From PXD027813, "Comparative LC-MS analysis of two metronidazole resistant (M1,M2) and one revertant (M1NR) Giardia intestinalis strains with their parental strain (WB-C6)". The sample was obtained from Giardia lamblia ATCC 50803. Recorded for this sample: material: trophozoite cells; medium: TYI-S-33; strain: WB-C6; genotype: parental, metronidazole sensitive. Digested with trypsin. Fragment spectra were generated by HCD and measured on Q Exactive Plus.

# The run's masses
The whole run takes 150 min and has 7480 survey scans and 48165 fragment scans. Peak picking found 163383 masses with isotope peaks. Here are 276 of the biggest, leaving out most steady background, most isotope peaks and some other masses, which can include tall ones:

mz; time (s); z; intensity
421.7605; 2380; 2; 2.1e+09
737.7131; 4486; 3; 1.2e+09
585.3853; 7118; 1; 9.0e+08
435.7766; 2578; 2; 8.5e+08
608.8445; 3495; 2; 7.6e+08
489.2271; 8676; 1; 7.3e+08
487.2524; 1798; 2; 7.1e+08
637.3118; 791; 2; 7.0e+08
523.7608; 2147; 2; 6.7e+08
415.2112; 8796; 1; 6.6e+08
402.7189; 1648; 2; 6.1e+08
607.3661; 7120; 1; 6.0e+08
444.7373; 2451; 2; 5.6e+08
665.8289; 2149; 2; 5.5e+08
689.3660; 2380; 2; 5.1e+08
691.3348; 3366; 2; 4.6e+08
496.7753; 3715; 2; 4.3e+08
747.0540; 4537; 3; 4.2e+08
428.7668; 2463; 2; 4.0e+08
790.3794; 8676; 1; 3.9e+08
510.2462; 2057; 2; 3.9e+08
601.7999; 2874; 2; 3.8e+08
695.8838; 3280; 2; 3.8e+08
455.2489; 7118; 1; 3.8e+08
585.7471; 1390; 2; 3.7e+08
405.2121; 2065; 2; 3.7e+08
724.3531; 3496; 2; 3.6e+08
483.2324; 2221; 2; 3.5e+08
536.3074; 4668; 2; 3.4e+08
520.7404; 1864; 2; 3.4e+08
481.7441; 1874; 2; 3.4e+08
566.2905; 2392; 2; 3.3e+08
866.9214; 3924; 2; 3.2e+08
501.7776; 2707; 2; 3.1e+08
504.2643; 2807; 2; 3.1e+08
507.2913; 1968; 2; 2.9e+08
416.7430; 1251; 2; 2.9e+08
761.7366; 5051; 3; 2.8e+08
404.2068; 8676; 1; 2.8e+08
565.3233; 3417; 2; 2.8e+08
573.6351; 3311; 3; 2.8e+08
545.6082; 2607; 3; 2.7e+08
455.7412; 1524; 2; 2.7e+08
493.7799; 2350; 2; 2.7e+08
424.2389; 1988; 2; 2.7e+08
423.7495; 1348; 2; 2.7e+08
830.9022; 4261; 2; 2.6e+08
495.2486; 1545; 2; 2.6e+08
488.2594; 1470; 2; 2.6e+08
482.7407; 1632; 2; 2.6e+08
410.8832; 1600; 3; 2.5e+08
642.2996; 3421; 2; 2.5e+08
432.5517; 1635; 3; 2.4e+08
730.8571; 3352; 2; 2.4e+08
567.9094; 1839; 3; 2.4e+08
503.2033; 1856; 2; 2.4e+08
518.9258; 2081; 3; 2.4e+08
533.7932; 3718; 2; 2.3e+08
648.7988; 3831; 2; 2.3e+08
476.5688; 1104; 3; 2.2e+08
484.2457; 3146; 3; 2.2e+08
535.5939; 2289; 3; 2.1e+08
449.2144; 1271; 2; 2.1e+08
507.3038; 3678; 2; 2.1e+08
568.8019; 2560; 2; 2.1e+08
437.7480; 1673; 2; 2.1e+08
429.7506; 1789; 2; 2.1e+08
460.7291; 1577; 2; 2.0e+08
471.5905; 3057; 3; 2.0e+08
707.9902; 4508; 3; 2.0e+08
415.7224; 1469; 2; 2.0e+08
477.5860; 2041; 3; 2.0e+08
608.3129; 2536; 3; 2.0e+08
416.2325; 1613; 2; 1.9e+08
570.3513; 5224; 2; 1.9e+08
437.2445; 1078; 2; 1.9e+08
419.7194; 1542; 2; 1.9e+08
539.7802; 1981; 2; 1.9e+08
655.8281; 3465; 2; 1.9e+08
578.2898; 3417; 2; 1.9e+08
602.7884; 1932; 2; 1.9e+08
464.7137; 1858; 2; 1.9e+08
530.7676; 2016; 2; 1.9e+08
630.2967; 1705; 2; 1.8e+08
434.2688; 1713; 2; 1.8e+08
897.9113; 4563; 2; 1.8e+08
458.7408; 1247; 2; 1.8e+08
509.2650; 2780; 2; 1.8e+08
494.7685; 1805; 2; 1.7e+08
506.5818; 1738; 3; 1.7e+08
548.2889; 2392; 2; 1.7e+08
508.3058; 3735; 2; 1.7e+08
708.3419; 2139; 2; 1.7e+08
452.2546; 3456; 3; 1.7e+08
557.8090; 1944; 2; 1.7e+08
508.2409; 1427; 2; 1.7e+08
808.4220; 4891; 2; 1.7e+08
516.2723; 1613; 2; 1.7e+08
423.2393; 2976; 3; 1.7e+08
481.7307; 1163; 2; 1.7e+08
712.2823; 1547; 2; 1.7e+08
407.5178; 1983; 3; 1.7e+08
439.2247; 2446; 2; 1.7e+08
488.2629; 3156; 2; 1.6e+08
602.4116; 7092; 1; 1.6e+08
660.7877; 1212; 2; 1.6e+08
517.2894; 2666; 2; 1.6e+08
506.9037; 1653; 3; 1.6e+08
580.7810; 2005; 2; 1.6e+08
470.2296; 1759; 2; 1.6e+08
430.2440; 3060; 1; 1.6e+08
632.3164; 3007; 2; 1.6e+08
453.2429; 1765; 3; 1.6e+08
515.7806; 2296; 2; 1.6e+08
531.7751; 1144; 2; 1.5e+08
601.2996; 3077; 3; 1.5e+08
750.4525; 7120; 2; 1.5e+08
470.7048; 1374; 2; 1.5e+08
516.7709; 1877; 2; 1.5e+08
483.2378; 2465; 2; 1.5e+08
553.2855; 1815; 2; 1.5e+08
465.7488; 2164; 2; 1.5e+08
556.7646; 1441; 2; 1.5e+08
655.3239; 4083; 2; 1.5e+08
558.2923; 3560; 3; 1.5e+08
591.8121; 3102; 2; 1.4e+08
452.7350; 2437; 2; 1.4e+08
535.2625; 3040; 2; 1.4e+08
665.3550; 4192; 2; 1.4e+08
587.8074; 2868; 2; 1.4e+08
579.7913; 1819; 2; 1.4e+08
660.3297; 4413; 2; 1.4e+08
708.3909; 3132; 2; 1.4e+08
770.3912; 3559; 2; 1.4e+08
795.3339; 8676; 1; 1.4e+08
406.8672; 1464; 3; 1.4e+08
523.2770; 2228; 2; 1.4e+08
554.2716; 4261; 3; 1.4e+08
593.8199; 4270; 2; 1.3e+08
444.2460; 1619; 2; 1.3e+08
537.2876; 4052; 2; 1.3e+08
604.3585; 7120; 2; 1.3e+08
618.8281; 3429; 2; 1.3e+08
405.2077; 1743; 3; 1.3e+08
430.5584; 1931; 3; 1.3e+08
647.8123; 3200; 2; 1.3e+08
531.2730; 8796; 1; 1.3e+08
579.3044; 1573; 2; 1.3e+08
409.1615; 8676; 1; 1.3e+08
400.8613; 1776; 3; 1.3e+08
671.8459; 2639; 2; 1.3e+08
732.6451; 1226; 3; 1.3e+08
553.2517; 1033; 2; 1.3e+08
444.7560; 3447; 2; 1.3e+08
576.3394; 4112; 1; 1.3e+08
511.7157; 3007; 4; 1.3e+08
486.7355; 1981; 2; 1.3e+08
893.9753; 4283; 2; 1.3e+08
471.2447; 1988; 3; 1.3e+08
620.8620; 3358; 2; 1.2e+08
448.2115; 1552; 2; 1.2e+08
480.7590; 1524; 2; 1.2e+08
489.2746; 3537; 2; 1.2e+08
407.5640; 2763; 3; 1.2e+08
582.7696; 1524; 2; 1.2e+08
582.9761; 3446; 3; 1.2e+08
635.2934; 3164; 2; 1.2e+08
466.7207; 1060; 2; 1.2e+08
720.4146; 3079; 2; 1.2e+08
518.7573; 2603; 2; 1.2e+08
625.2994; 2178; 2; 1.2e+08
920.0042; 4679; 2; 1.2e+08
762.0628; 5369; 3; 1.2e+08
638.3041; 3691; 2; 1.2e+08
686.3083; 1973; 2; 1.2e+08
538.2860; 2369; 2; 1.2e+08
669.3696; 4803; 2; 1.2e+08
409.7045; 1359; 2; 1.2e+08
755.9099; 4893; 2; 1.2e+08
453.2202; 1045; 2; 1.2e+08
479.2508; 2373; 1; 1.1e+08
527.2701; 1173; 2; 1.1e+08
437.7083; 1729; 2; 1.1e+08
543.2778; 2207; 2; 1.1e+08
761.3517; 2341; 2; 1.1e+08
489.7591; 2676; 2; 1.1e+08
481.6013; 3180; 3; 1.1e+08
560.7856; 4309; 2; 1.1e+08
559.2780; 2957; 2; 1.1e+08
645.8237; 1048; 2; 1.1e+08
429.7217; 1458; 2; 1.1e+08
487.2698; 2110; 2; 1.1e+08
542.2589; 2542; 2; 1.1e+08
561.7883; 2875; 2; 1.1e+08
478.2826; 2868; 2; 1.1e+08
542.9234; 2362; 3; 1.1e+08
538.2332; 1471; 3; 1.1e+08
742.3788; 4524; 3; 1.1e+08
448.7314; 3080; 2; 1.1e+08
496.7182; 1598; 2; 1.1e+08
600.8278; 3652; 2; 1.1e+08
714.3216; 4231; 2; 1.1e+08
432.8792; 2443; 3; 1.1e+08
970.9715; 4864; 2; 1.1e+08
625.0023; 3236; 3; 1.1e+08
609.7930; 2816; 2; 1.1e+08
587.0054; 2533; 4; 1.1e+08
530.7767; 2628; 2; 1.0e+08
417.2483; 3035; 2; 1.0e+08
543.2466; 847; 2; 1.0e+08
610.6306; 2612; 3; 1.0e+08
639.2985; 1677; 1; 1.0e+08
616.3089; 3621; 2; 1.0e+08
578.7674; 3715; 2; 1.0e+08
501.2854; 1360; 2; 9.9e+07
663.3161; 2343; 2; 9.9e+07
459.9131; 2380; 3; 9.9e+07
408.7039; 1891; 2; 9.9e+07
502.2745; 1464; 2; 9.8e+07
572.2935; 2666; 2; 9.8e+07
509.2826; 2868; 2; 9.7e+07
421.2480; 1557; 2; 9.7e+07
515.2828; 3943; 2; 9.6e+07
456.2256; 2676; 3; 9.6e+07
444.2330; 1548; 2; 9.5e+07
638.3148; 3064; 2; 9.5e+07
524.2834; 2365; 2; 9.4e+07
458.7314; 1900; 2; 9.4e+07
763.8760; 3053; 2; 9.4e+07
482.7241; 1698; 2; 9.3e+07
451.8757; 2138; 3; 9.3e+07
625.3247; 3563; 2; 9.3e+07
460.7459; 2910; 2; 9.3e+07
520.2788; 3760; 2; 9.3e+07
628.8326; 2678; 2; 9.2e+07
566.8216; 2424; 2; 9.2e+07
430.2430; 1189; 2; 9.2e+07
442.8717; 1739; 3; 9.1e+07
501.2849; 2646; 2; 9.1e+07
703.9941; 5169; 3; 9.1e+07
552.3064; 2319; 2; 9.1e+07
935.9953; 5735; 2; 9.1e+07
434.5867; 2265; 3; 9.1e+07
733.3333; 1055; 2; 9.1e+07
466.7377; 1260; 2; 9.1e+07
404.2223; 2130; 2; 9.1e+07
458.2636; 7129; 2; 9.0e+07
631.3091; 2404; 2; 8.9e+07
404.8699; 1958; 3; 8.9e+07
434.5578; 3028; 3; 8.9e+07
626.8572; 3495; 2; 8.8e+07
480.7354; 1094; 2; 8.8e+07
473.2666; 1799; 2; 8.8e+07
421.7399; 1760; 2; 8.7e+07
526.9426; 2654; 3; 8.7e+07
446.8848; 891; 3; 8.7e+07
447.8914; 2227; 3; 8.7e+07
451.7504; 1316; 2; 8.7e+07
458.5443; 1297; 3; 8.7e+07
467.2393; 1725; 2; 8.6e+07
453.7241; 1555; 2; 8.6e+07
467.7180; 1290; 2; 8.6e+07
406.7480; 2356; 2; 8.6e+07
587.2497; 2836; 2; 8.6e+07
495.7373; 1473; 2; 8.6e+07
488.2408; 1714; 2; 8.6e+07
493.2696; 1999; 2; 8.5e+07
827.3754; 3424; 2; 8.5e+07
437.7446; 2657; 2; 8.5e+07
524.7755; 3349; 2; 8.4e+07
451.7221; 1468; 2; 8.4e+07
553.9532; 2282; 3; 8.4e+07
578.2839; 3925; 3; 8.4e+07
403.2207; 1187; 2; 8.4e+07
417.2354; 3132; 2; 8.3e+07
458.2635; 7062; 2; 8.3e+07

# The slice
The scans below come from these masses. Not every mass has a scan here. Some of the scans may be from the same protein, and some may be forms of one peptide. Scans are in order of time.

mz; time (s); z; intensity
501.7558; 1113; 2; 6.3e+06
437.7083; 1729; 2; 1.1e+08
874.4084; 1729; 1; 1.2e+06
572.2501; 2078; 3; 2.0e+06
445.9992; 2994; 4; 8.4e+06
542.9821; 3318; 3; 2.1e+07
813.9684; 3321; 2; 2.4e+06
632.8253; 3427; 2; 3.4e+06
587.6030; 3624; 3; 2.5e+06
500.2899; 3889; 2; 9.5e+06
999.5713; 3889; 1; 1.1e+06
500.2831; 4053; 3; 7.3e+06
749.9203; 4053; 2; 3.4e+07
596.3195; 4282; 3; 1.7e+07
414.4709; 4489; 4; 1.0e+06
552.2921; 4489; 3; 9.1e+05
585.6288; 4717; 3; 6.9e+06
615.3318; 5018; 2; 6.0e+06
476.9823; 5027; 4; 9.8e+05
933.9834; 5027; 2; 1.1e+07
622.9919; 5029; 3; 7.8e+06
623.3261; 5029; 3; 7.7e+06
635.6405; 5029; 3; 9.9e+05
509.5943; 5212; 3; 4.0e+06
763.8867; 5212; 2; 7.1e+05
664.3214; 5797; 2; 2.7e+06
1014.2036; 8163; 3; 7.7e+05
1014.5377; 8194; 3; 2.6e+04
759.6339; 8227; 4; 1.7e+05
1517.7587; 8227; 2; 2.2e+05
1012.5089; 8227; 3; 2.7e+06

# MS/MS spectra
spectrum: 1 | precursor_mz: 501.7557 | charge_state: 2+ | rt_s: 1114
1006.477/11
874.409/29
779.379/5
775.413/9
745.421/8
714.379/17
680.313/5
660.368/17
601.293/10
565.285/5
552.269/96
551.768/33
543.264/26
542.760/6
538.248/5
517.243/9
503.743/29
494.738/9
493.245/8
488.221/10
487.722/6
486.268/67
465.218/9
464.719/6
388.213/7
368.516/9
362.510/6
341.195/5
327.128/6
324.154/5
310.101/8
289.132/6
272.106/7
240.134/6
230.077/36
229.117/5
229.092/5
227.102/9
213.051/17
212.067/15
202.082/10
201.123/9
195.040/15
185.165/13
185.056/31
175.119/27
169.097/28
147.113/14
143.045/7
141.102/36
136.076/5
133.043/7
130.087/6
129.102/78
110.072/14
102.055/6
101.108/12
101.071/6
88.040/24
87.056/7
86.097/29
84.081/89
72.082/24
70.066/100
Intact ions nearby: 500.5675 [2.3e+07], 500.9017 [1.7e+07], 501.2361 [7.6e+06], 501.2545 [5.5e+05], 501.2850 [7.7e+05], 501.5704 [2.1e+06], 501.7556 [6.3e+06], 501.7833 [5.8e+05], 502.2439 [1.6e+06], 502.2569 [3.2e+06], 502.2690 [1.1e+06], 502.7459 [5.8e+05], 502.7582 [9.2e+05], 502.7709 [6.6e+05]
Top candidate: KC(cam)LDPVDR, very strong, 99%
Assignments:
175.12,y1 +R
486.27,y4 +PVD
601.29,y5 +D
714.38,y6 +L
874.41,y7 +C(cam)
289.13,b2 +KC(cam)
517.24,b4 +LD
272.11,b2-NH3
101.11,a1
493.25,precursor-NH3^2+
70.07,imm P
72.08,imm V
84.08,imm K-NH3
86.10,imm L/I
88.04,imm D
133.04,imm C(cam)
Probable second peptide in the scan: DNPAPPEVDSHGHK (3+), giving y1 147.11, b2 230.08, b3 327.13, y3 341.20, y5 565.29, y6 680.31, y7 779.38

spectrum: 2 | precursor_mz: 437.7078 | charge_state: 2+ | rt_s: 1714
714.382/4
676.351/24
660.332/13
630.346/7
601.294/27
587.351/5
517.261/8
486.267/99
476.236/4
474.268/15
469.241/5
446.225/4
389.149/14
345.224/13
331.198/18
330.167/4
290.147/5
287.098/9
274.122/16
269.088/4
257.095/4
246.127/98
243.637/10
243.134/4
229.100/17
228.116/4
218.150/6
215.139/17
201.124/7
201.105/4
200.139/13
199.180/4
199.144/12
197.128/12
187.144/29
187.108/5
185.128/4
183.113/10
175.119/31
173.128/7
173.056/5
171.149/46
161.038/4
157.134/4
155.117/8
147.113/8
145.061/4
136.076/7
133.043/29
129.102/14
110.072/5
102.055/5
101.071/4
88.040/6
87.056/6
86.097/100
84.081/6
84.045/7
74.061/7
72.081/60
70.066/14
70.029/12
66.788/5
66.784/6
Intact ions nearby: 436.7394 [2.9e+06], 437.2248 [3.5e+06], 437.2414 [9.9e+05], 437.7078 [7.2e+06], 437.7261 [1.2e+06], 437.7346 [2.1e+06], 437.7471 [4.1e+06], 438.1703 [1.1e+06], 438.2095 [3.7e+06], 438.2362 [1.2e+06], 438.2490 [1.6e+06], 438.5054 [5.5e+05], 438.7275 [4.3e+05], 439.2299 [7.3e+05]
Compared with scan 1, this peptide measures about 128.10 Da lighter. The peaks in common include scan 1's y1, y4, y5 and y6. Shifted by that mass: scan 1's b4 to 389.15 (b3 here).
Top candidate: C(cam)LDPVDR, very strong, 99%
Assignments:
175.12,y1 +R
290.15,y2 +D
486.27,y4 +PV
243.64,y4^2+
601.29,y5 +D
714.38,y6 +L
274.12,b2 +C(cam)L
389.15,b3 +D
469.24,y4-NH3
133.04,a1
246.13,a2
197.13,internal PV
70.07,imm P
72.08,imm V
86.10,imm L/I
88.04,imm D
Probable second peptide in the scan: EILADPSK (2+), giving y1 147.11, b2 243.13, y3 331.20, y4 446.23, y5 517.26, y6 630.35

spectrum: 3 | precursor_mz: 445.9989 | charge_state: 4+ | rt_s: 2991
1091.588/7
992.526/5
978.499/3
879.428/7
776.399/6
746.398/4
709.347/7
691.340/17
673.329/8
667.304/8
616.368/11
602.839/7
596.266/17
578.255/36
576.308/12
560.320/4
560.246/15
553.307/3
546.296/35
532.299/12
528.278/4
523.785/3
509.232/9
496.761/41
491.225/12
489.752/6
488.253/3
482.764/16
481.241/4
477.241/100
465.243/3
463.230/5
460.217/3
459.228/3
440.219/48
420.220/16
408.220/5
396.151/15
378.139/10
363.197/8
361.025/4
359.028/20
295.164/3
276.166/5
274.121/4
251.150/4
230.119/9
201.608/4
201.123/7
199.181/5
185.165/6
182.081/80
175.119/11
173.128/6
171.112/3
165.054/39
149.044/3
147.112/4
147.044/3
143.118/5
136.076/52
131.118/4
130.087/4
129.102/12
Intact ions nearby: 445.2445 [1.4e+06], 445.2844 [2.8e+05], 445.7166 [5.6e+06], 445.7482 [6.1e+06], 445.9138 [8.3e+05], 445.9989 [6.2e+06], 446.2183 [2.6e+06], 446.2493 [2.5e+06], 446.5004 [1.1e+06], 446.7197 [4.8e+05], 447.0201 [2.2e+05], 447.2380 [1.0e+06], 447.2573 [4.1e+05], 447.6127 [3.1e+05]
Top candidate: LGKNDVHDIVLVGGSTR as its M+1 isotope, very strong, 99%
Assignments:
175.12,y1 +R
276.17,y2 +T
363.20,y3 +S
420.22,y4 +G
477.24,y5 +G
576.31,y6 +V
171.11,b2 +LG
528.28,b5 +KND
879.43,b8 +VHD
440.22,b8^2+
992.53,b9 +I
496.76,b9^2+
1091.59,b10 +V
546.30,b10^2+
602.84,b11^2+ +L
201.61,y4-H2O^2+
459.23,y5-H2O
460.22,y5-NH3
230.12,y5-H2O^2+
746.40,b7-H2O
488.25,b9-NH3^2+
143.12,a2
465.24,internal VHDI

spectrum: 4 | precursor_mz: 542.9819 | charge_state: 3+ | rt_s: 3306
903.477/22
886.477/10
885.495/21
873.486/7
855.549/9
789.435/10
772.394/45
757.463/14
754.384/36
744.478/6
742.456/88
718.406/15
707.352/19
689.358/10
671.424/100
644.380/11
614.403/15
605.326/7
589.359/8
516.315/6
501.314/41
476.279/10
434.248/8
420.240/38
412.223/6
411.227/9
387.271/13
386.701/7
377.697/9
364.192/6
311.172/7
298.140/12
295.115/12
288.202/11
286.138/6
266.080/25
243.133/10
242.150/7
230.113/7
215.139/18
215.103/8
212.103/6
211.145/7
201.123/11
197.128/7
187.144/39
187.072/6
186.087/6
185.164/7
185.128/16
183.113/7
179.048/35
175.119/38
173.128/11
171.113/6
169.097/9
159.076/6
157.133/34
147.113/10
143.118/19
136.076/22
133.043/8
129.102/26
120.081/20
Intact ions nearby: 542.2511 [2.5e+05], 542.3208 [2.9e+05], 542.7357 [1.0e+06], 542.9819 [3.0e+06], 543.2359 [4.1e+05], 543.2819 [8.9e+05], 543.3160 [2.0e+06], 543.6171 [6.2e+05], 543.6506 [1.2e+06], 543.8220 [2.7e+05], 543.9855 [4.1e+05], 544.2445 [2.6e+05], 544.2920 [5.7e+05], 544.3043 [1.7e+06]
Top candidate: KATQNAGTIAGLNVLR, very strong, 99%
Assignments:
175.12,y1 +R
288.20,y2 +L
387.27,y3 +V
501.31,y4 +N
614.40,y5 +L
671.42,y6 +G
742.46,y7 +A
772.39,b8
386.70,b8^2+
183.11,b2-NH3
412.22,b4-NH3
754.38,b8-H2O
377.70,b8-H2O^2+
143.12,internal GL-CO
157.13,internal IA-CO
159.08,internal GT
171.11,internal GL
185.13,internal IA
186.09,internal NA
187.14,internal TI-CO
197.13,internal TI-H2O
212.10,internal TQ-H2O
215.14,internal TI
230.11,internal TQ
242.15,internal IAG

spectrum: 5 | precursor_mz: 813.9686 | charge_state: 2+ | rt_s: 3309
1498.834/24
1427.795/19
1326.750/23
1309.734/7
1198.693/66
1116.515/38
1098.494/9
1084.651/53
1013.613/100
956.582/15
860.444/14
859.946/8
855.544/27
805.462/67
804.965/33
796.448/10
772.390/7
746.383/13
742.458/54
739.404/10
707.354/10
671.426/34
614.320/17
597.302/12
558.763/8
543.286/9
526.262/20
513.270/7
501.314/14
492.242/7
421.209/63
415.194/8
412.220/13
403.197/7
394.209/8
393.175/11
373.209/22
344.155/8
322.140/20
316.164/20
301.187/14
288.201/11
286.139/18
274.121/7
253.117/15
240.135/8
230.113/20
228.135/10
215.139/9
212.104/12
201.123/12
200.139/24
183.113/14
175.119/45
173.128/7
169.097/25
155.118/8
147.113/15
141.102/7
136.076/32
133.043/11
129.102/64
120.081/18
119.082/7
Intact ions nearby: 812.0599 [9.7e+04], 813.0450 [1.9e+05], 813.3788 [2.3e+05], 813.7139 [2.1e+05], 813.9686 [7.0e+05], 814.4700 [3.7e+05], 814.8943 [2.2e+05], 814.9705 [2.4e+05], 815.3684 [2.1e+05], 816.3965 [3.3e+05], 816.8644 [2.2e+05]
Same neutral mass as scan 4, at another charge and at about the same time. Recurring here: scan 4's b8, y1, y2, y4, y6 and y7.
Top candidate: KATQNAGTIAGLNVLR, very strong, 99%
Assignments:
175.12,y1 +R
288.20,y2 +L
501.31,y4 +NV
671.43,y6 +GL
742.46,y7 +A
855.54,y8 +I
956.58,y9 +T
1013.61,y10 +G
1084.65,y11 +A
1198.69,y12 +N
1326.75,y13 +Q
1427.80,y14 +T
1498.83,y15 +A
200.14,b2 +KA
301.19,b3 +T
543.29,b5 +QN
614.32,b6 +A
772.39,b8 +GT
1309.73,y13-NH3
183.11,b2-NH3
412.22,b4-NH3
526.26,b5-NH3
597.30,b6-NH3
804.97,precursor-H2O^2+
805.46,precursor-NH3^2+
212.10,internal TQ-H2O
215.14,internal TI
228.14,internal LN
230.11,internal TQ
344.16,internal TQN
415.19,internal ATQN

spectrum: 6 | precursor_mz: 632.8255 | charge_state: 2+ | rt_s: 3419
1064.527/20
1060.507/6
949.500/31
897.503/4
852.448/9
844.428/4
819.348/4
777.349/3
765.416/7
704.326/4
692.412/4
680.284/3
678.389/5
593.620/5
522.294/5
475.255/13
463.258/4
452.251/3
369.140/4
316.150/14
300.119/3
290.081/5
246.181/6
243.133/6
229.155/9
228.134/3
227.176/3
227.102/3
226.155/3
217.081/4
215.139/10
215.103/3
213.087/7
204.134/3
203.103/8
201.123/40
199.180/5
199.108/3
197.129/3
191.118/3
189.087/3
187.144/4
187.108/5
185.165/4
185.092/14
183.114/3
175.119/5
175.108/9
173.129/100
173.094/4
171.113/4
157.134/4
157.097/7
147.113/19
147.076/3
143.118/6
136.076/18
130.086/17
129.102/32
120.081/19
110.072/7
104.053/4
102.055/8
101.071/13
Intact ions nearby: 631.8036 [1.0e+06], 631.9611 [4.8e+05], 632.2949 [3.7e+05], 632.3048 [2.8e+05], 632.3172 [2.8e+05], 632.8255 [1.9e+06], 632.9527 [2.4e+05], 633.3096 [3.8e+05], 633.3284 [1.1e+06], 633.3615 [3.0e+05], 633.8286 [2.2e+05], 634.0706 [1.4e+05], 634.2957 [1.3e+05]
Top candidate: TVDPSSGVFEVK, very strong, 99%
Assignments:
147.11,y1 +K
246.18,y2 +V
522.29,y4 +FE
678.39,y6 +GV
765.42,y7 +S
852.45,y8 +S
949.50,y9 +P
475.26,y9^2+
1064.53,y10 +D
201.12,b2 +TV
316.15,b3 +D
129.10,y1-H2O
130.09,y1-NH3
229.16,y2-NH3
183.11,b2-H2O
173.13,a2
157.10,internal GV
185.09,internal PS
187.11,internal VD-CO
213.09,internal DP
215.10,internal VD
300.12,internal DPS
102.06,imm E
120.08,imm F

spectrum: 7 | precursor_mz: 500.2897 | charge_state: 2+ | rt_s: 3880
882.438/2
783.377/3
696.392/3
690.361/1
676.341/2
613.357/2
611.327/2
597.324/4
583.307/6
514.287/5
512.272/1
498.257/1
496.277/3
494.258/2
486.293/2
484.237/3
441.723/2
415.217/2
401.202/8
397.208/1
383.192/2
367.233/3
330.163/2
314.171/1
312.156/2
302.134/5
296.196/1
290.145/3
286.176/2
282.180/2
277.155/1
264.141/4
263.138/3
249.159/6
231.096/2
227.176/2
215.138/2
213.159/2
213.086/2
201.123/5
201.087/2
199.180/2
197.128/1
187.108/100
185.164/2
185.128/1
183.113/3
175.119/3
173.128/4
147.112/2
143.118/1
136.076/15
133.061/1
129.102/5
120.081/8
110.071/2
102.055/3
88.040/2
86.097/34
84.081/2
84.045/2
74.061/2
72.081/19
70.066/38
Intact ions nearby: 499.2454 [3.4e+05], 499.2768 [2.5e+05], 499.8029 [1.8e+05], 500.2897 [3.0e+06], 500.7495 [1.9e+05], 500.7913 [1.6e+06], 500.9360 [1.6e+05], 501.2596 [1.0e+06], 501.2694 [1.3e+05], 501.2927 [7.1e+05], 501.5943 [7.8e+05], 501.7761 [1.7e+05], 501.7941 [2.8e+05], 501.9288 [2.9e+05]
Top candidate: VTEAIVTVPA, very strong, 99%
Assignments:
187.11,y2 +PA
286.18,y3 +V
486.29,y5 +VT
201.12,b2 +VT
330.16,b3 +E
401.20,b4 +A
514.29,b5 +I
613.36,b6 +V
183.11,b2-H2O
312.16,b3-H2O
383.19,b4-H2O
496.28,b5-H2O
696.39,b7-H2O
173.13,a2
185.13,internal AI
185.16,internal IV-CO
197.13,internal VP
201.09,internal EA
213.09,internal TE-H2O
213.16,internal IV
231.10,internal TE
302.13,internal TEA
314.17,internal EAI
415.22,internal TEAI
70.07,imm P
72.08,imm V
74.06,imm T
84.05,imm E-H2O
86.10,imm L/I
102.06,imm E

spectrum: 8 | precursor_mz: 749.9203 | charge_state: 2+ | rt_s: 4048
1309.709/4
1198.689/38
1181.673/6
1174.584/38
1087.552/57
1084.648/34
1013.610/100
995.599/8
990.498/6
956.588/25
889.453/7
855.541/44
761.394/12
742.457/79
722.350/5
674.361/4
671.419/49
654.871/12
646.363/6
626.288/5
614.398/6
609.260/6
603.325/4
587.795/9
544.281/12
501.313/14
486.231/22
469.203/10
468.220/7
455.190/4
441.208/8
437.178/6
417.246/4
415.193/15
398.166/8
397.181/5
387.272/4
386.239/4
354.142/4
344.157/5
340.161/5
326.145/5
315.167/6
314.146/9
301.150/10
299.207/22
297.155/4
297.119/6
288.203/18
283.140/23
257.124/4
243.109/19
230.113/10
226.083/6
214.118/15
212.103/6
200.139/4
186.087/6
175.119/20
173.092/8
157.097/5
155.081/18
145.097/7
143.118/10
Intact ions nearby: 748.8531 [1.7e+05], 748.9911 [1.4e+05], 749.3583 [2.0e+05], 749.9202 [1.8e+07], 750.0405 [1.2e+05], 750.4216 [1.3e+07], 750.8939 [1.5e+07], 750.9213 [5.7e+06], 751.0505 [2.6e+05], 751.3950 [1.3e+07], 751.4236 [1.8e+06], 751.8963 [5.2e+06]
Relative to scan 5, this peptide measures about 128.10 Da lighter. Recurring here: scan 5's y4, y6, y7, y8, y9, y10, y11 and y12. Shifted by that mass: that scan's b3 to 173.09 (b2 here), b5 to 415.19 (b4 here), b6 to 486.23 (b5 here).
Top candidate: ATQNAGTIAGLNVLR, very strong, 99%
Assignments:
175.12,y1 +R
288.20,y2 +L
387.27,y3 +V
501.31,y4 +N
614.40,y5 +L
671.42,y6 +G
742.46,y7 +A
855.54,y8 +I
956.59,y9 +T
1013.61,y10 +G
1084.65,y11 +A
1198.69,y12 +N
173.09,b2 +AT
301.15,b3 +Q
415.19,b4 +N
486.23,b5 +A
995.60,y10-H2O
1181.67,y12-NH3
654.87,y13-H2O^2+
155.08,b2-H2O
283.14,b3-H2O
397.18,b4-H2O
398.17,b4-NH3
468.22,b5-H2O
469.20,b5-NH3
626.29,b7-H2O
145.10,a2
186.09,internal NA
212.10,internal TQ-H2O
230.11,internal TQ
243.11,internal QN
314.15,internal QNA
326.15,internal TQN-H2O
344.16,internal TQN
Probable second peptide in the scan: VGGISPTQSAWEIR (2+), giving b2 157.10, b3 214.12, y3 417.25, y4 603.33, y5 674.36, y6 761.39, y7 889.45, y8 990.50, y9 1087.55, y10 1174.58

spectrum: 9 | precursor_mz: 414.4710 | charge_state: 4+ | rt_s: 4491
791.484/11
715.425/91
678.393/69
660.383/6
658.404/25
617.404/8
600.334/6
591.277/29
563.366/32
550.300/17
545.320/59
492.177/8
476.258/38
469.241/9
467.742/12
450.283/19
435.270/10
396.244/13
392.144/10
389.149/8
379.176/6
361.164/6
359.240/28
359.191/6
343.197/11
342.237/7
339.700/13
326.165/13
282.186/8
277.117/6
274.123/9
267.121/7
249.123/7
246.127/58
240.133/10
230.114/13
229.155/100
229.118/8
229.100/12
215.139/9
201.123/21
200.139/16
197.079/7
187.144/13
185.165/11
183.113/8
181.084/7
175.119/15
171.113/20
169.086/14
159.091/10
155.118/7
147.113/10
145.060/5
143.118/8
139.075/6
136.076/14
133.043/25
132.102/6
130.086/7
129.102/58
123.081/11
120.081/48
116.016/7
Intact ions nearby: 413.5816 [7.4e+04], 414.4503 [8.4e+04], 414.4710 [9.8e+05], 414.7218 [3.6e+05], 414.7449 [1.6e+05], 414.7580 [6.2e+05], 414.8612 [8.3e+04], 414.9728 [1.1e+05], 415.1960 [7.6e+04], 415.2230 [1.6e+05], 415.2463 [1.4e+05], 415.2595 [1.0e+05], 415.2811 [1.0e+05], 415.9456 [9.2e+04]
Top candidate: AKFEDLC(cam)IDLFRK, very strong, 99%
Assignments:
147.11,y1 +K
450.28,y3 +FR
563.37,y4 +L
282.19,y4^2+
678.39,y5 +D
339.70,y5^2+
791.48,y6 +I
396.24,y6^2+
200.14,b2 +AK
591.28,b5 +FED
129.10,y1-H2O
130.09,y1-NH3
660.38,y5-H2O
467.74,y7-NH3^2+
183.11,b2-NH3
230.11,b4-NH3^2+
389.15,internal DLC(cam)
392.14,internal FED
120.08,imm F
133.04,imm C(cam)
Probable second peptide in the scan: IGLWALR (2+), giving b2 171.11, y1 175.12, y3 359.24, y4 545.32, y5 658.40, y6 715.43

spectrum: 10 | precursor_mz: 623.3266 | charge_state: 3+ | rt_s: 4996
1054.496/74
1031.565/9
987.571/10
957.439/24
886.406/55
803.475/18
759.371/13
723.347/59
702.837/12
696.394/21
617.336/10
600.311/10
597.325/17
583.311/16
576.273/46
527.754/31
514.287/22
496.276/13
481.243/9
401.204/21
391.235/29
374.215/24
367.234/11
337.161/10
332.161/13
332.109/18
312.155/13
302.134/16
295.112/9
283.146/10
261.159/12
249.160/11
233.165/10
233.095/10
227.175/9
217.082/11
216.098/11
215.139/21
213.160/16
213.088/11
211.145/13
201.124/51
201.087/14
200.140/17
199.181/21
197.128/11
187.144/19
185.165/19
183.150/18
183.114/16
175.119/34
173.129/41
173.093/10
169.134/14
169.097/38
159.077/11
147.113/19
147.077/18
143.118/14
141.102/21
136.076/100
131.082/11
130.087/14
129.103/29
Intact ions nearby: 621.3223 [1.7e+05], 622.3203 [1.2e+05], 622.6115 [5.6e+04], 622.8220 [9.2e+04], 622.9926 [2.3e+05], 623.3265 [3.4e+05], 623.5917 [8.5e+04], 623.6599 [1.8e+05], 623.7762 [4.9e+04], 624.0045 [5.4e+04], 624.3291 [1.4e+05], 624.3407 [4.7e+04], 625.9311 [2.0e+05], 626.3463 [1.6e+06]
Top candidate: VTEAIVTVPAYFSDAQR as its M+1 isotope, very strong, 99%
Assignments:
175.12,y1 +R
374.22,y3 +AQ
576.27,y5 +SD
723.35,y6 +F
886.41,y7 +Y
957.44,y8 +A
1054.50,y9 +P
527.75,y9^2+
201.12,b2 +VT
401.20,b4 +EA
514.29,b5 +I
183.11,b2-H2O
312.16,b3-H2O
496.28,b5-H2O
696.39,b7-H2O
173.13,a2
141.10,internal PA-CO
169.10,internal PA
169.13,internal VP-CO
173.09,internal EA-CO
185.17,internal IV-CO
197.13,internal VP
201.09,internal EA
213.16,internal IV
302.13,internal TEA
332.16,internal PAY
136.08,imm Y

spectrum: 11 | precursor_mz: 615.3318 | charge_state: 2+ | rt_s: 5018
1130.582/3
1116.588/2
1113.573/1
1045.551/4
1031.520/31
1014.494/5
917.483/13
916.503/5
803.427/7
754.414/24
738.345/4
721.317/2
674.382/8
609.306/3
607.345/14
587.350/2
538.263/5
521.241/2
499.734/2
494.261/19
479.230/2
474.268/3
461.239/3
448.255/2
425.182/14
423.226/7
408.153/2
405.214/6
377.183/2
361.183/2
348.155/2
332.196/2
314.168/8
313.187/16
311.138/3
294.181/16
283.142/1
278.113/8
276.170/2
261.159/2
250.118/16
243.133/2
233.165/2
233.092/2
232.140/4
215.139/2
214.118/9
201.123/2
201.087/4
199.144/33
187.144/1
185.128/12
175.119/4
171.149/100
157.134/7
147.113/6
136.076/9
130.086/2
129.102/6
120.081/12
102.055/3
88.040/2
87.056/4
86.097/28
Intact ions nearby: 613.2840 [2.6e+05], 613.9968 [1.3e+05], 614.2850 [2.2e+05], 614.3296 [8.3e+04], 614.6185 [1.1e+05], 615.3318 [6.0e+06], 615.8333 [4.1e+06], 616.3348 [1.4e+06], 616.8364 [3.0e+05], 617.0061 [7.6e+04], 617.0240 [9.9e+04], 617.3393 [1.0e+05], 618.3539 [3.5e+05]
Top candidate: VVNYFIAEFK, very strong, 99%
Assignments:
147.11,y1 +K
294.18,y2 +F
423.23,y3 +E
494.26,y4 +A
607.35,y5 +I
754.41,y6 +F
917.48,y7 +Y
1031.52,y8 +N
1130.58,y9 +V
199.14,b2 +VV
313.19,b3 +N
129.10,y1-H2O
130.09,y1-NH3
276.17,y2-H2O
405.21,y3-H2O
1014.49,y8-NH3
171.15,a2
201.09,internal AE
214.12,internal VN
233.17,internal FI-CO
250.12,internal NY-CO
261.16,internal FI
278.11,internal NY
283.14,internal YF-CO
311.14,internal YF
332.20,internal FIA
348.16,internal AEF
377.18,internal VNY
425.18,internal NYF
461.24,internal FIAE
538.26,internal NYFI
86.10,imm L/I
87.06,imm N
102.06,imm E
120.08,imm F
136.08,imm Y
Probable second peptide in the scan: IAELESILEGR (2+), giving y1 175.12, b2 185.13, y2 232.14, b3 314.17, y3 361.18, y4 474.27, y5 587.35, y6 674.38, y7 803.43, y8 916.50, y9 1045.55, y10 1116.59

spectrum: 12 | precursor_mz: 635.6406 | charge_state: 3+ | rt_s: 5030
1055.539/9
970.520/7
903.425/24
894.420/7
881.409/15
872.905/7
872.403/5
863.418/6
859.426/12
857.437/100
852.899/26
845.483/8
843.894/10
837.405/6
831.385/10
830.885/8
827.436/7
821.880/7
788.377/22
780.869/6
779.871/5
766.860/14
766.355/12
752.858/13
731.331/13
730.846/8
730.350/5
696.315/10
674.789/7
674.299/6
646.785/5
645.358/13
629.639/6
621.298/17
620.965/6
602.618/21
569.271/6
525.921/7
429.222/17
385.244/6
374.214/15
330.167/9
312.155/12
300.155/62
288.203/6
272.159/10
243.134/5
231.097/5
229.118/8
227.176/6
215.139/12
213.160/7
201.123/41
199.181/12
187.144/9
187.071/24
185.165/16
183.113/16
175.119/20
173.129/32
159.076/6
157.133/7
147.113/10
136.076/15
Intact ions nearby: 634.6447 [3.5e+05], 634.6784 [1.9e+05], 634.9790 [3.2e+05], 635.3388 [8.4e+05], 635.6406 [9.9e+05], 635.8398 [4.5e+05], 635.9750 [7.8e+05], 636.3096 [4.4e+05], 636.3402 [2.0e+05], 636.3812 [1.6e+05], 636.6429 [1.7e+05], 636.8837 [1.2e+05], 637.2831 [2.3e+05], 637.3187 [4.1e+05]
Top candidate: VTEAIVTVPAYFSDAQR + a calcium ion in place of two protons (+37.947 Da) (site open), strong, 90%
Assignments:
175.12,y1 +R
374.21,y3 +AQ
646.79,y11^2+
696.32,y12^2+ +V
752.86,y13^2+ +I
788.38,y14^2+ +A
525.92,y14^3+
852.90,y15^2+ +E
903.43,y16^2+ +T
602.62,y16^3+
201.12,b2 +VT
330.17,b3 +E
779.87,y14-NH3^2+
843.89,y15-H2O^2+
894.42,y16-H2O^2+
183.11,b2-H2O
312.16,b3-H2O
173.13,a2
629.64,precursor-H2O^3+
385.24,internal AIVT
136.08,imm Y

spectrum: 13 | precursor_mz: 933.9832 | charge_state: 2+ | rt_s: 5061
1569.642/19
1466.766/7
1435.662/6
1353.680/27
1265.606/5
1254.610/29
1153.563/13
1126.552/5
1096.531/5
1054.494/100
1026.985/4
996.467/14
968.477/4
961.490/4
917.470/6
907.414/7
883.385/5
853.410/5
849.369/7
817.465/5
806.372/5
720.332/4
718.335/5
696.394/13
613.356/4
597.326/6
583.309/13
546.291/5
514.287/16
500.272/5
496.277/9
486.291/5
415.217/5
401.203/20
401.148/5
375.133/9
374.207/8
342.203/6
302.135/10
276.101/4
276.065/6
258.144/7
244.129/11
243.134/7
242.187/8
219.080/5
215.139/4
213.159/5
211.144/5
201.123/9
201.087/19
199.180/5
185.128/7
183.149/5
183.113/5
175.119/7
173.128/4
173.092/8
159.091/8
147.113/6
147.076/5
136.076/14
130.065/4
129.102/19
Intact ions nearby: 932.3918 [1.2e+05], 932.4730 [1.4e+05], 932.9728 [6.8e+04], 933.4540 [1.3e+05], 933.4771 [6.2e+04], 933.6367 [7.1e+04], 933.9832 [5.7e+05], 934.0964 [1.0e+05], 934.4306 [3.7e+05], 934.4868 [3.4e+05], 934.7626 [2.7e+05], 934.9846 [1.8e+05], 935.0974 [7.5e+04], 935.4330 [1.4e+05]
Relative to scan 7, this peptide measures about 867.39 Da heavier. Shared peaks include that scan's b2, b4, b5 and b6. Moved by the same mass: that scan's y2 to 1054.49 (y9 here), y3 to 1153.56 (y10 here), y5 to 1353.68 (y12 here).
Top candidate: VTEAIVTVPAYFSDAQR, strong, 90%
Assignments:
175.12,y1 +R
1054.49,y9
1153.56,y10 +V
1254.61,y11 +T
1353.68,y12 +V
1466.77,y13 +I
201.12,b2 +VT
401.20,b4 +EA
514.29,b5 +I
613.36,b6 +V
183.11,b2-H2O
496.28,b5-H2O
696.39,b7-H2O
173.13,a2
486.29,a5
173.09,internal EA-CO
185.13,internal AI
201.09,internal EA
213.16,internal IV
302.14,internal TEA
415.22,internal TEAI
136.08,imm Y

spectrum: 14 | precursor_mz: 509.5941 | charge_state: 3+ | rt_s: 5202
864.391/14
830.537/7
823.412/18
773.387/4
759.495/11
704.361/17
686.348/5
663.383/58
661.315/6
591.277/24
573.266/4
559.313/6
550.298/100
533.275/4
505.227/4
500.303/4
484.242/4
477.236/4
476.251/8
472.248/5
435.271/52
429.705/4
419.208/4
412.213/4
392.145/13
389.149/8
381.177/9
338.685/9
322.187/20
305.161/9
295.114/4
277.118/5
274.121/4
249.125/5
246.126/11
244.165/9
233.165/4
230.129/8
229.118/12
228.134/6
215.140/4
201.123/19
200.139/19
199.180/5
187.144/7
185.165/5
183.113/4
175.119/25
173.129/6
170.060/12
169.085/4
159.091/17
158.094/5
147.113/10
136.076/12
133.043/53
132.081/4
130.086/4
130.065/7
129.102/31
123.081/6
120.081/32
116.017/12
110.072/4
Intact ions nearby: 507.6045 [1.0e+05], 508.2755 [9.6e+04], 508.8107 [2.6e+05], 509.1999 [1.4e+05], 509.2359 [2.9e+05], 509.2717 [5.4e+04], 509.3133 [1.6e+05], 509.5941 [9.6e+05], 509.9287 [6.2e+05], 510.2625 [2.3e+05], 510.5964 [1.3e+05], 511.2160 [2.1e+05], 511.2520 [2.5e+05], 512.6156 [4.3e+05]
Against scan 9, this peptide measures about 128.09 Da lighter. The peaks in common include that scan's b2 and b5. Shifted by that mass: scan 9's y3 to 322.19 (y2 here), y4 to 435.27 (y3 here), y5 to 550.30 (y4 here), y6 to 663.38 (y5 here).
Top candidate: AKFEDLC(cam)IDLFR, very strong, 99%
Assignments:
175.12,y1 +R
322.19,y2 +F
435.27,y3 +L
550.30,y4 +D
663.38,y5 +I
823.41,y6 +C(cam)
412.21,y6^2+
200.14,b2 +AK
476.25,b4 +FE
591.28,b5 +D
704.36,b6 +L
864.39,b7 +C(cam)
158.09,y1-NH3
305.16,y2-NH3
533.28,y4-NH3
183.11,b2-NH3
573.27,b5-H2O
686.35,b6-H2O
201.12,internal DL-CO
229.12,internal DL
246.13,internal LC(cam)-CO
249.13,internal FE-CO
274.12,internal LC(cam)
277.12,internal FE
389.15,internal DLC(cam)
392.15,internal FED
505.23,internal FEDL
120.08,imm F
133.04,imm C(cam)

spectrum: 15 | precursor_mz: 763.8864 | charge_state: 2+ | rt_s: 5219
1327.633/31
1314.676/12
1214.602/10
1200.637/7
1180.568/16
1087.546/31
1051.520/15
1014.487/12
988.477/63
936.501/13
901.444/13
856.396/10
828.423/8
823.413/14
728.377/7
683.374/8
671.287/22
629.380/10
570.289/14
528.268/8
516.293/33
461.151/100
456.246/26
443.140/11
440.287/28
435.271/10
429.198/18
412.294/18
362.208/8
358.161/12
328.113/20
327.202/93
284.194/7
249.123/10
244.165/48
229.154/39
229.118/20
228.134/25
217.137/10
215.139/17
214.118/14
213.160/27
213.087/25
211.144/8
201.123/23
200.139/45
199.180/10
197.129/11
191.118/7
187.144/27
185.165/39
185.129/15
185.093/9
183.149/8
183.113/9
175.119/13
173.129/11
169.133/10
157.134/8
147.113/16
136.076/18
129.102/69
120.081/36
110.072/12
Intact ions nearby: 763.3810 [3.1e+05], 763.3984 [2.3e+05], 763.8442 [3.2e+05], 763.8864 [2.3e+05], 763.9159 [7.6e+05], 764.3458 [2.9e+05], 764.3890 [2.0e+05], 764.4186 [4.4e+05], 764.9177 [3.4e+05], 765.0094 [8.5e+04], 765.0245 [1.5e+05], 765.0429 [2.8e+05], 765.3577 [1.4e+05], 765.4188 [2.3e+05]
The same neutral mass as scan 14, in a different charge state and at about the same time. The peaks in common include that scan's b2, y1, y3 and y6.
Top candidate: AKFEDLC(cam)IDLFR, very strong, 99%
Assignments:
175.12,y1 +R
435.27,y3 +LF
823.41,y6 +C(cam)ID
936.50,y7 +L
1051.52,y8 +D
1180.57,y9 +E
1327.63,y10 +F
200.14,b2 +AK
183.11,b2-NH3
120.08,imm F

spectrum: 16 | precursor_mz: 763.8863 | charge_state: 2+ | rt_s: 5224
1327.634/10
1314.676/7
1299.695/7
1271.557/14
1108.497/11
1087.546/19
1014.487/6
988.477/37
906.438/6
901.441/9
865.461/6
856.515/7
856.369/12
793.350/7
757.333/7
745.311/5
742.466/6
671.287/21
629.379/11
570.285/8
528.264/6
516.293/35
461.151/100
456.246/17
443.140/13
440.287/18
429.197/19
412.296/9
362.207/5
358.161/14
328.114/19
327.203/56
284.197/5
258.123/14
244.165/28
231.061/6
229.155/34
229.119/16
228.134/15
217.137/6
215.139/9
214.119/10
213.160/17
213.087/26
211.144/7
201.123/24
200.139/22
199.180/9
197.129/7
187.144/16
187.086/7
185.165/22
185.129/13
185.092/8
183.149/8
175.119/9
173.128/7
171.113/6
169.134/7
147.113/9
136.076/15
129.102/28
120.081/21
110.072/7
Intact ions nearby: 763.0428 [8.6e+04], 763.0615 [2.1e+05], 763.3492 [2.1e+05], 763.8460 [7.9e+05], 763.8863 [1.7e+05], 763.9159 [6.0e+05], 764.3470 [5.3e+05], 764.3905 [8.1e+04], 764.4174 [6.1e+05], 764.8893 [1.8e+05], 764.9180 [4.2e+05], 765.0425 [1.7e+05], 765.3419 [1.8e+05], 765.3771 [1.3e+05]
The same precursor as scan 15 and at about the same time. Shared peaks include that scan's b2, y1 and y10.
Top candidate: AKFEDLC(cam)IDLFR, weak, 60%
Assignments:
175.12,y1 +R
1327.63,y10
200.14,b2 +AK
120.08,imm F
Probable second peptide in the scan: AWYSDIC(cam)EEISR (2+), giving b2 258.12, y6 793.35, y7 906.44, y9 1108.50, y10 1271.56

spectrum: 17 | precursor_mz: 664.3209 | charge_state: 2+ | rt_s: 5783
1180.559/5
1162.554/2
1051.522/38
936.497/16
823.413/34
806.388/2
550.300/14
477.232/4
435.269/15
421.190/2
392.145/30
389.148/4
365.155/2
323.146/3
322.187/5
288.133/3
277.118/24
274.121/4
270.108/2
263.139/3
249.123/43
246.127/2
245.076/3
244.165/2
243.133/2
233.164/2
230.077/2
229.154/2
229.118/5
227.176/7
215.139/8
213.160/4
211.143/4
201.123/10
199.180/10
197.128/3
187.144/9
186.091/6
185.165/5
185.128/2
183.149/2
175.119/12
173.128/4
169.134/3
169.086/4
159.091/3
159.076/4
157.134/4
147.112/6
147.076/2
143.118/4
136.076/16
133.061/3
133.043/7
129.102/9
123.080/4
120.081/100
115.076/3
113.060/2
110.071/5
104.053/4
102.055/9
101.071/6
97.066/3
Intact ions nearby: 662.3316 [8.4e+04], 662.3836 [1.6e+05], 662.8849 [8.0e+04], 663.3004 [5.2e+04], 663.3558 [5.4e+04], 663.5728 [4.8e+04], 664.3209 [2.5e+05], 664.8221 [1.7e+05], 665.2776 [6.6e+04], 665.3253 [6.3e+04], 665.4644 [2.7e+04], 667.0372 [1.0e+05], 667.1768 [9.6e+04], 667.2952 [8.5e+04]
Compared with scan 15, this peptide measures about 199.13 Da lighter. The peaks in common include that scan's y1, y3, y6, y7, y8 and y9.
Top candidate: FEDLC(cam)IDLFR, very strong, 99%
Assignments:
175.12,y1 +R
322.19,y2 +F
435.27,y3 +L
550.30,y4 +D
823.41,y6 +C(cam)I
936.50,y7 +L
1051.52,y8 +D
1180.56,y9 +E
277.12,b2 +FE
392.15,b3 +D
806.39,y6-NH3
1162.55,y9-H2O
249.12,a2
201.12,internal DL-CO
229.12,internal DL
245.08,internal ED
246.13,internal LC(cam)-CO
274.12,internal LC(cam)
389.15,internal DLC(cam)
102.06,imm E
120.08,imm F
133.04,imm C(cam)

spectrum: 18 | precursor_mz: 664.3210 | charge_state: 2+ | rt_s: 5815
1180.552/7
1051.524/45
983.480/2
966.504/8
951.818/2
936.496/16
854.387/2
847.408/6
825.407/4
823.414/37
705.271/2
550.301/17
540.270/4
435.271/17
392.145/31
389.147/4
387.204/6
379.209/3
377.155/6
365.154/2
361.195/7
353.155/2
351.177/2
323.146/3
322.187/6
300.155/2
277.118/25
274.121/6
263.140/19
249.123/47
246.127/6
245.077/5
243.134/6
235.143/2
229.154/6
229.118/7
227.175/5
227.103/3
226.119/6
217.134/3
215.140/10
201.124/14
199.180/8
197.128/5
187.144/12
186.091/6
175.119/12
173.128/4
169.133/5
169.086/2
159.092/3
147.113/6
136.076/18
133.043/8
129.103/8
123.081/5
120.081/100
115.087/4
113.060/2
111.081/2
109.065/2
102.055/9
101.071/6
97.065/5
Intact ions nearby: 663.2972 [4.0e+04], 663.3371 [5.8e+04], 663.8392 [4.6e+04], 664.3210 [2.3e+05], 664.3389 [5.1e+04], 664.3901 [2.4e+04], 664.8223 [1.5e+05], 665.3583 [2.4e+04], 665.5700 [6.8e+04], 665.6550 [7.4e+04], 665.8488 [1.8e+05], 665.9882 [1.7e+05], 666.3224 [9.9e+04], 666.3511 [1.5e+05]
Same precursor as scan 17. Recurring here: that scan's b3, y1, y2, y3, y4, y6, y7 and y8.
Top candidate: FEDLC(cam)IDLFR, very strong, 99%
Assignments:
175.12,y1 +R
322.19,y2 +F
435.27,y3 +L
550.30,y4 +D
823.41,y6 +C(cam)I
936.50,y7 +L
1051.52,y8 +D
277.12,b2 +FE
392.15,b3 +D
249.12,a2
201.12,internal DL-CO
229.12,internal DL
245.08,internal ED
246.13,internal LC(cam)-CO
274.12,internal LC(cam)
387.20,internal LC(cam)I
389.15,internal DLC(cam)
102.06,imm E
120.08,imm F
133.04,imm C(cam)

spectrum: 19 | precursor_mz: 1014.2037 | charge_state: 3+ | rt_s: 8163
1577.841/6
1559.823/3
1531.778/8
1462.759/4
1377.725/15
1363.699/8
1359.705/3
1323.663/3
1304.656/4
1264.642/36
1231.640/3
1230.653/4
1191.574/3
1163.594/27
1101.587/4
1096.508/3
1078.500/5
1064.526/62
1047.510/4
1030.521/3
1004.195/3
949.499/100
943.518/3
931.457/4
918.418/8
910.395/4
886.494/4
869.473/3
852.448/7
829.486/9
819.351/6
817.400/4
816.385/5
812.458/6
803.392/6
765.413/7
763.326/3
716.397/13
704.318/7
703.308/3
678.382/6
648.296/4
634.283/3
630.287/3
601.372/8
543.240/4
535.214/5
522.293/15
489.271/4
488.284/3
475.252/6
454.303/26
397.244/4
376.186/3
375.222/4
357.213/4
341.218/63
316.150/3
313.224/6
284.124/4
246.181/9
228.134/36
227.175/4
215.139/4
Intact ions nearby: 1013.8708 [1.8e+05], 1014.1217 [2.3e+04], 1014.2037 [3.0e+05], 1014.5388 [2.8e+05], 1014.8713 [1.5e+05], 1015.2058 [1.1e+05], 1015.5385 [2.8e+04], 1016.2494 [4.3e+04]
Top candidate: NILIFDLGGGTFDVSLLTVDPSSGVFEVK as its M+1 isotope, very strong, 99%
Assignments:
246.18,y2 +VK
375.22,y3 +E
522.29,y4 +F
678.38,y6 +GV
765.41,y7 +S
852.45,y8 +S
949.50,y9 +P
475.25,y9^2+
1064.53,y10 +D
1163.59,y11 +V
1264.64,y12 +T
1377.73,y13 +L
1577.84,y15 +SL
228.13,b2 +NI
341.22,b3 +L
454.30,b4 +I
601.37,b5 +F
716.40,b6 +D
829.49,b7 +L
943.52,b9 +GG
1101.59,b11 +GT
1363.70,b13 +FD
1462.76,b14 +V
357.21,y3-H2O
1359.71,y13-H2O
1559.82,y15-H2O
812.46,b7-NH3
869.47,b8-NH3
1230.65,b12-H2O
1231.64,b12-NH3
1531.78,b15-H2O
313.22,a3
215.14,internal LT
227.18,internal IL
316.15,internal TVD
376.19,internal IFD
489.27,internal LIFD

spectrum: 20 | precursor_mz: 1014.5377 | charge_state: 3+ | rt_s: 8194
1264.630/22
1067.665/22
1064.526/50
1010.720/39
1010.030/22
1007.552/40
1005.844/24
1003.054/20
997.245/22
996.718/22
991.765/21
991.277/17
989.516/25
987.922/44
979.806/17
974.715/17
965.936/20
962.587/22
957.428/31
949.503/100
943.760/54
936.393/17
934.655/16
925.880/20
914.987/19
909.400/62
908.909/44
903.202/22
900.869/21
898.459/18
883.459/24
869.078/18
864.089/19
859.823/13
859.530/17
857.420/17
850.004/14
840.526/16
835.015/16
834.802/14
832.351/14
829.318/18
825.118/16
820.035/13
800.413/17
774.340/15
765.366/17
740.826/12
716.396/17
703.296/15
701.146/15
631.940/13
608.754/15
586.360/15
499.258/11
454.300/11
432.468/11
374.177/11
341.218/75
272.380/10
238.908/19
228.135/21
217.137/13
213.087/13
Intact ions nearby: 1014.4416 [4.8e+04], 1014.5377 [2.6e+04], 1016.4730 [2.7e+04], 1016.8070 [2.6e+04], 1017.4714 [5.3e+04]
Top candidate: NILIFDLGGGTFDVSLLTVDPSSGVFEVK as its M+2 isotope, strong, 90%
Assignments:
949.50,y9
1064.53,y10 +D
1264.63,y12 +TV
228.14,b2 +NI
341.22,b3 +L
454.30,b4 +I
716.40,b6 +FD

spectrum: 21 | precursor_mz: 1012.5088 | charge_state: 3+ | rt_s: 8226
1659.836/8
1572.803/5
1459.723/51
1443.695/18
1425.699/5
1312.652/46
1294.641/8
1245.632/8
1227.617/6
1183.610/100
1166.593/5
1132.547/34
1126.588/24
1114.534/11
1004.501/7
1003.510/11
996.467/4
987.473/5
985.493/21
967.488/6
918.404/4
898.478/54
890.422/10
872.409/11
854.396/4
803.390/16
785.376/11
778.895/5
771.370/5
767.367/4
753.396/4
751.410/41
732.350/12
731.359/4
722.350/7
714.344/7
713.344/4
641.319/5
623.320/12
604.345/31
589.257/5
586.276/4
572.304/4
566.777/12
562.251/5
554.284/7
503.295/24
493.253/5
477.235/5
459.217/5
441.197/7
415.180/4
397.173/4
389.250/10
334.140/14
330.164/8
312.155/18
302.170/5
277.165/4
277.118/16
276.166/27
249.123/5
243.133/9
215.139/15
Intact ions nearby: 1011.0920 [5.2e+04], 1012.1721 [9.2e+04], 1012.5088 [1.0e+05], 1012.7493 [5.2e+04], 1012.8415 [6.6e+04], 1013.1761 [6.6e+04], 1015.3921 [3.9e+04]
Top candidate: TLSSSQQASIEIESLFEGIDFFTNITR as its M+2 isotope, very strong, 99%
Assignments:
276.17,y2 +TR
389.25,y3 +I
503.30,y4 +N
604.35,y5 +T
751.41,y6 +F
898.48,y7 +F
1126.59,y9 +ID
1183.61,y10 +G
1312.65,y11 +E
1459.72,y12 +F
1572.80,y13 +L
1659.84,y14 +S
215.14,b2 +TL
302.17,b3 +S
732.35,b7
803.39,b8 +A
890.42,b9 +S
1003.51,b10 +I
1132.55,b11 +E
1245.63,b12 +I
1166.59,y10-NH3
1294.64,y11-H2O
714.34,b7-H2O
785.38,b8-H2O
872.41,b9-H2O
985.49,b10-H2O
1114.53,b11-H2O
1227.62,b12-H2O
1443.70,b14-H2O
243.13,internal IE
249.12,internal FT
277.12,internal FE
312.16,internal SIE-H2O
330.16,internal SIE
334.14,internal FEG
415.18,internal EGID
477.24,internal ESLF

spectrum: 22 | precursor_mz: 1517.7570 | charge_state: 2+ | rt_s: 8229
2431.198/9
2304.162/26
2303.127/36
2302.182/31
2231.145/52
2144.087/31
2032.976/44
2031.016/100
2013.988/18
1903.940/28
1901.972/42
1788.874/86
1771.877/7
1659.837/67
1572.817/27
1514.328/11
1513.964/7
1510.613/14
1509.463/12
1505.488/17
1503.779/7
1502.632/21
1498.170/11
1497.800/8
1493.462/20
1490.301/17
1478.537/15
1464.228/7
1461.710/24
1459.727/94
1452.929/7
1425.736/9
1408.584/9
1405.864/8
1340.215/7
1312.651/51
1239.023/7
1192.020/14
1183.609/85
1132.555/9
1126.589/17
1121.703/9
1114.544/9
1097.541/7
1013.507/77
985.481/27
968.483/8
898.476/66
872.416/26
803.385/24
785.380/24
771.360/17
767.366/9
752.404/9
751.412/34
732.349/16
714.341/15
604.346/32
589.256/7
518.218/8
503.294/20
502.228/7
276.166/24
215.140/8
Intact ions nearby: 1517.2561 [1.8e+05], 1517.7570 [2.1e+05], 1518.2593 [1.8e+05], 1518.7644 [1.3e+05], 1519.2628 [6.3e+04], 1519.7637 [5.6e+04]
Top candidate: TLSSSQQASIEIESLFEGIDFFTNITR as its M+1 isotope, very strong, 99%
Assignments:
276.17,y2 +TR
503.29,y4 +NI
604.35,y5 +T
751.41,y6 +F
898.48,y7 +F
1013.51,y8 +D
1126.59,y9 +I
1183.61,y10 +G
1312.65,y11 +E
1459.73,y12 +F
1572.82,y13 +L
1659.84,y14 +S
1788.87,y15 +E
1901.97,y16 +I
2031.02,y17 +E
2144.09,y18 +I
2231.15,y19 +S
2302.18,y20 +A
215.14,b2 +TL
732.35,b7
803.39,b8 +A
1132.56,b11 +SIE
1461.71,b14 +IES
1771.88,y15-NH3
2013.99,y17-NH3
714.34,b7-H2O
785.38,b8-H2O
872.42,b9-H2O
985.48,b10-H2O
1114.54,b11-H2O

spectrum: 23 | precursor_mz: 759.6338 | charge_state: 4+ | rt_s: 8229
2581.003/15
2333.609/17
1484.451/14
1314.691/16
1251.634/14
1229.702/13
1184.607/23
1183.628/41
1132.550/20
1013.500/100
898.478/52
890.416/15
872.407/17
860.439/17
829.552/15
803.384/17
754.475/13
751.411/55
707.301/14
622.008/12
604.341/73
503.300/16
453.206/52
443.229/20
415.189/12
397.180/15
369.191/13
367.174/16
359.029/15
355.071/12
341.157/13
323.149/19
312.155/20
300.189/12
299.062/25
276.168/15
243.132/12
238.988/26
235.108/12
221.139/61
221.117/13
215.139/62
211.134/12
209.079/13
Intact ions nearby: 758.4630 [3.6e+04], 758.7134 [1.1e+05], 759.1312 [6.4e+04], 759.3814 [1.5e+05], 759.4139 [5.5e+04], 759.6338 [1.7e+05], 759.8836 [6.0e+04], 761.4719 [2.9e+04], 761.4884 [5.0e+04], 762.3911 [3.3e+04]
Top candidate: TLSSSQQASIEIESLFEGIDFFTNITR as its M+2 isotope, strong, 90%
Assignments:
276.17,y2 +TR
503.30,y4 +NI
604.34,y5 +T
751.41,y6 +F
898.48,y7 +F
1013.50,y8 +D
1183.63,y10 +GI
215.14,b2 +TL
803.38,b8
890.42,b9 +S
1132.55,b11 +IE
872.41,b9-H2O
243.13,internal IE

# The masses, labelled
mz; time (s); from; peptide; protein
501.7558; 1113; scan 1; KC(cam)LDPVDR; Cytosolic heat shock protein 70 (A8BCR6)
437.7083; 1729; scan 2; C(cam)LDPVDR; Cytosolic heat shock protein 70 (A8BCR6)
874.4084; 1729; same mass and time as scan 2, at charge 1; C(cam)LDPVDR; Cytosolic heat shock protein 70 (A8BCR6)
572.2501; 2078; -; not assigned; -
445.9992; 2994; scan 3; LGKNDVHDIVLVGGSTR as its M+1 isotope; Cytosolic heat shock protein 70 (A8BCR6)
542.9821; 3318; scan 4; KATQNAGTIAGLNVLR; Cytosolic heat shock protein 70 (A8BCR6)
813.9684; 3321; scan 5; KATQNAGTIAGLNVLR; Cytosolic heat shock protein 70 (A8BCR6)
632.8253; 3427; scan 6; TVDPSSGVFEVK; Cytosolic heat shock protein 70 (A8BCR6)
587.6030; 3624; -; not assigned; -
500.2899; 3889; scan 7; VTEAIVTVPA; Cytosolic heat shock protein 70 (A8BCR6)
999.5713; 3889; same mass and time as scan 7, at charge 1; VTEAIVTVPA; Cytosolic heat shock protein 70 (A8BCR6)
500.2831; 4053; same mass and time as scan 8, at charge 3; ATQNAGTIAGLNVLR; Cytosolic heat shock protein 70 (A8BCR6)
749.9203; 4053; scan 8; ATQNAGTIAGLNVLR; Cytosolic heat shock protein 70 (A8BCR6)
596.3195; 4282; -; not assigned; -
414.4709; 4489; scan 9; AKFEDLC(cam)IDLFRK; Cytosolic heat shock protein 70 (A8BCR6)
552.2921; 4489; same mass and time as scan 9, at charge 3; AKFEDLC(cam)IDLFRK; Cytosolic heat shock protein 70 (A8BCR6)
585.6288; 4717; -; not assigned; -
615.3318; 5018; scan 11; VVNYFIAEFK; Cytosolic heat shock protein 70 (A8BCR6)
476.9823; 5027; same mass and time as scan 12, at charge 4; VTEAIVTVPAYFSDAQR + a calcium ion in place of two protons (+37.947 Da) (site open); Cytosolic heat shock protein 70 (A8BCR6)
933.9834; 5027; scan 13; VTEAIVTVPAYFSDAQR; Cytosolic heat shock protein 70 (A8BCR6)
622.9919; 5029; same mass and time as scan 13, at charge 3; VTEAIVTVPAYFSDAQR; Cytosolic heat shock protein 70 (A8BCR6)
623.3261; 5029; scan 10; VTEAIVTVPAYFSDAQR as its M+1 isotope; Cytosolic heat shock protein 70 (A8BCR6)
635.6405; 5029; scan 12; VTEAIVTVPAYFSDAQR plus a calcium ion in place of two protons (+37.947 Da), site not determined; Cytosolic heat shock protein 70 (A8BCR6)
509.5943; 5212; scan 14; AKFEDLC(cam)IDLFR; Cytosolic heat shock protein 70 (A8BCR6)
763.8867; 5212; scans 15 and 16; AKFEDLC(cam)IDLFR; Cytosolic heat shock protein 70 (A8BCR6)
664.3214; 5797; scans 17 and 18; FEDLC(cam)IDLFR; Cytosolic heat shock protein 70 (A8BCR6)
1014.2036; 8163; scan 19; NILIFDLGGGTFDVSLLTVDPSSGVFEVK as its M+1 isotope; Cytosolic heat shock protein 70 (A8BCR6)
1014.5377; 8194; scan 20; NILIFDLGGGTFDVSLLTVDPSSGVFEVK as its M+2 isotope; Cytosolic heat shock protein 70 (A8BCR6)
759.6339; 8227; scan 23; TLSSSQQASIEIESLFEGIDFFTNITR as its M+2 isotope; Cytosolic heat shock protein 70 (A8BCR6)
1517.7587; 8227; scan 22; TLSSSQQASIEIESLFEGIDFFTNITR as its M+1 isotope; Cytosolic heat shock protein 70 (A8BCR6)
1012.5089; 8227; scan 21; TLSSSQQASIEIESLFEGIDFFTNITR as its M+2 isotope; Cytosolic heat shock protein 70 (A8BCR6)

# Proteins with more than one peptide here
- Scans 1, 2, 3, 4, 5, 6, 7, 8, 9, 10, 11, 12, 13, 14, 15, 17, 18, 19, 20, 21, 22 and 23: 14 peptides of Cytosolic heat shock protein 70 (GL50803_0088765, A8BCR6). These scans cover residues 140-172, 196-224, 241-250, 277-323 and 330-346 of its 664 residues. Scan 16 may belong here too.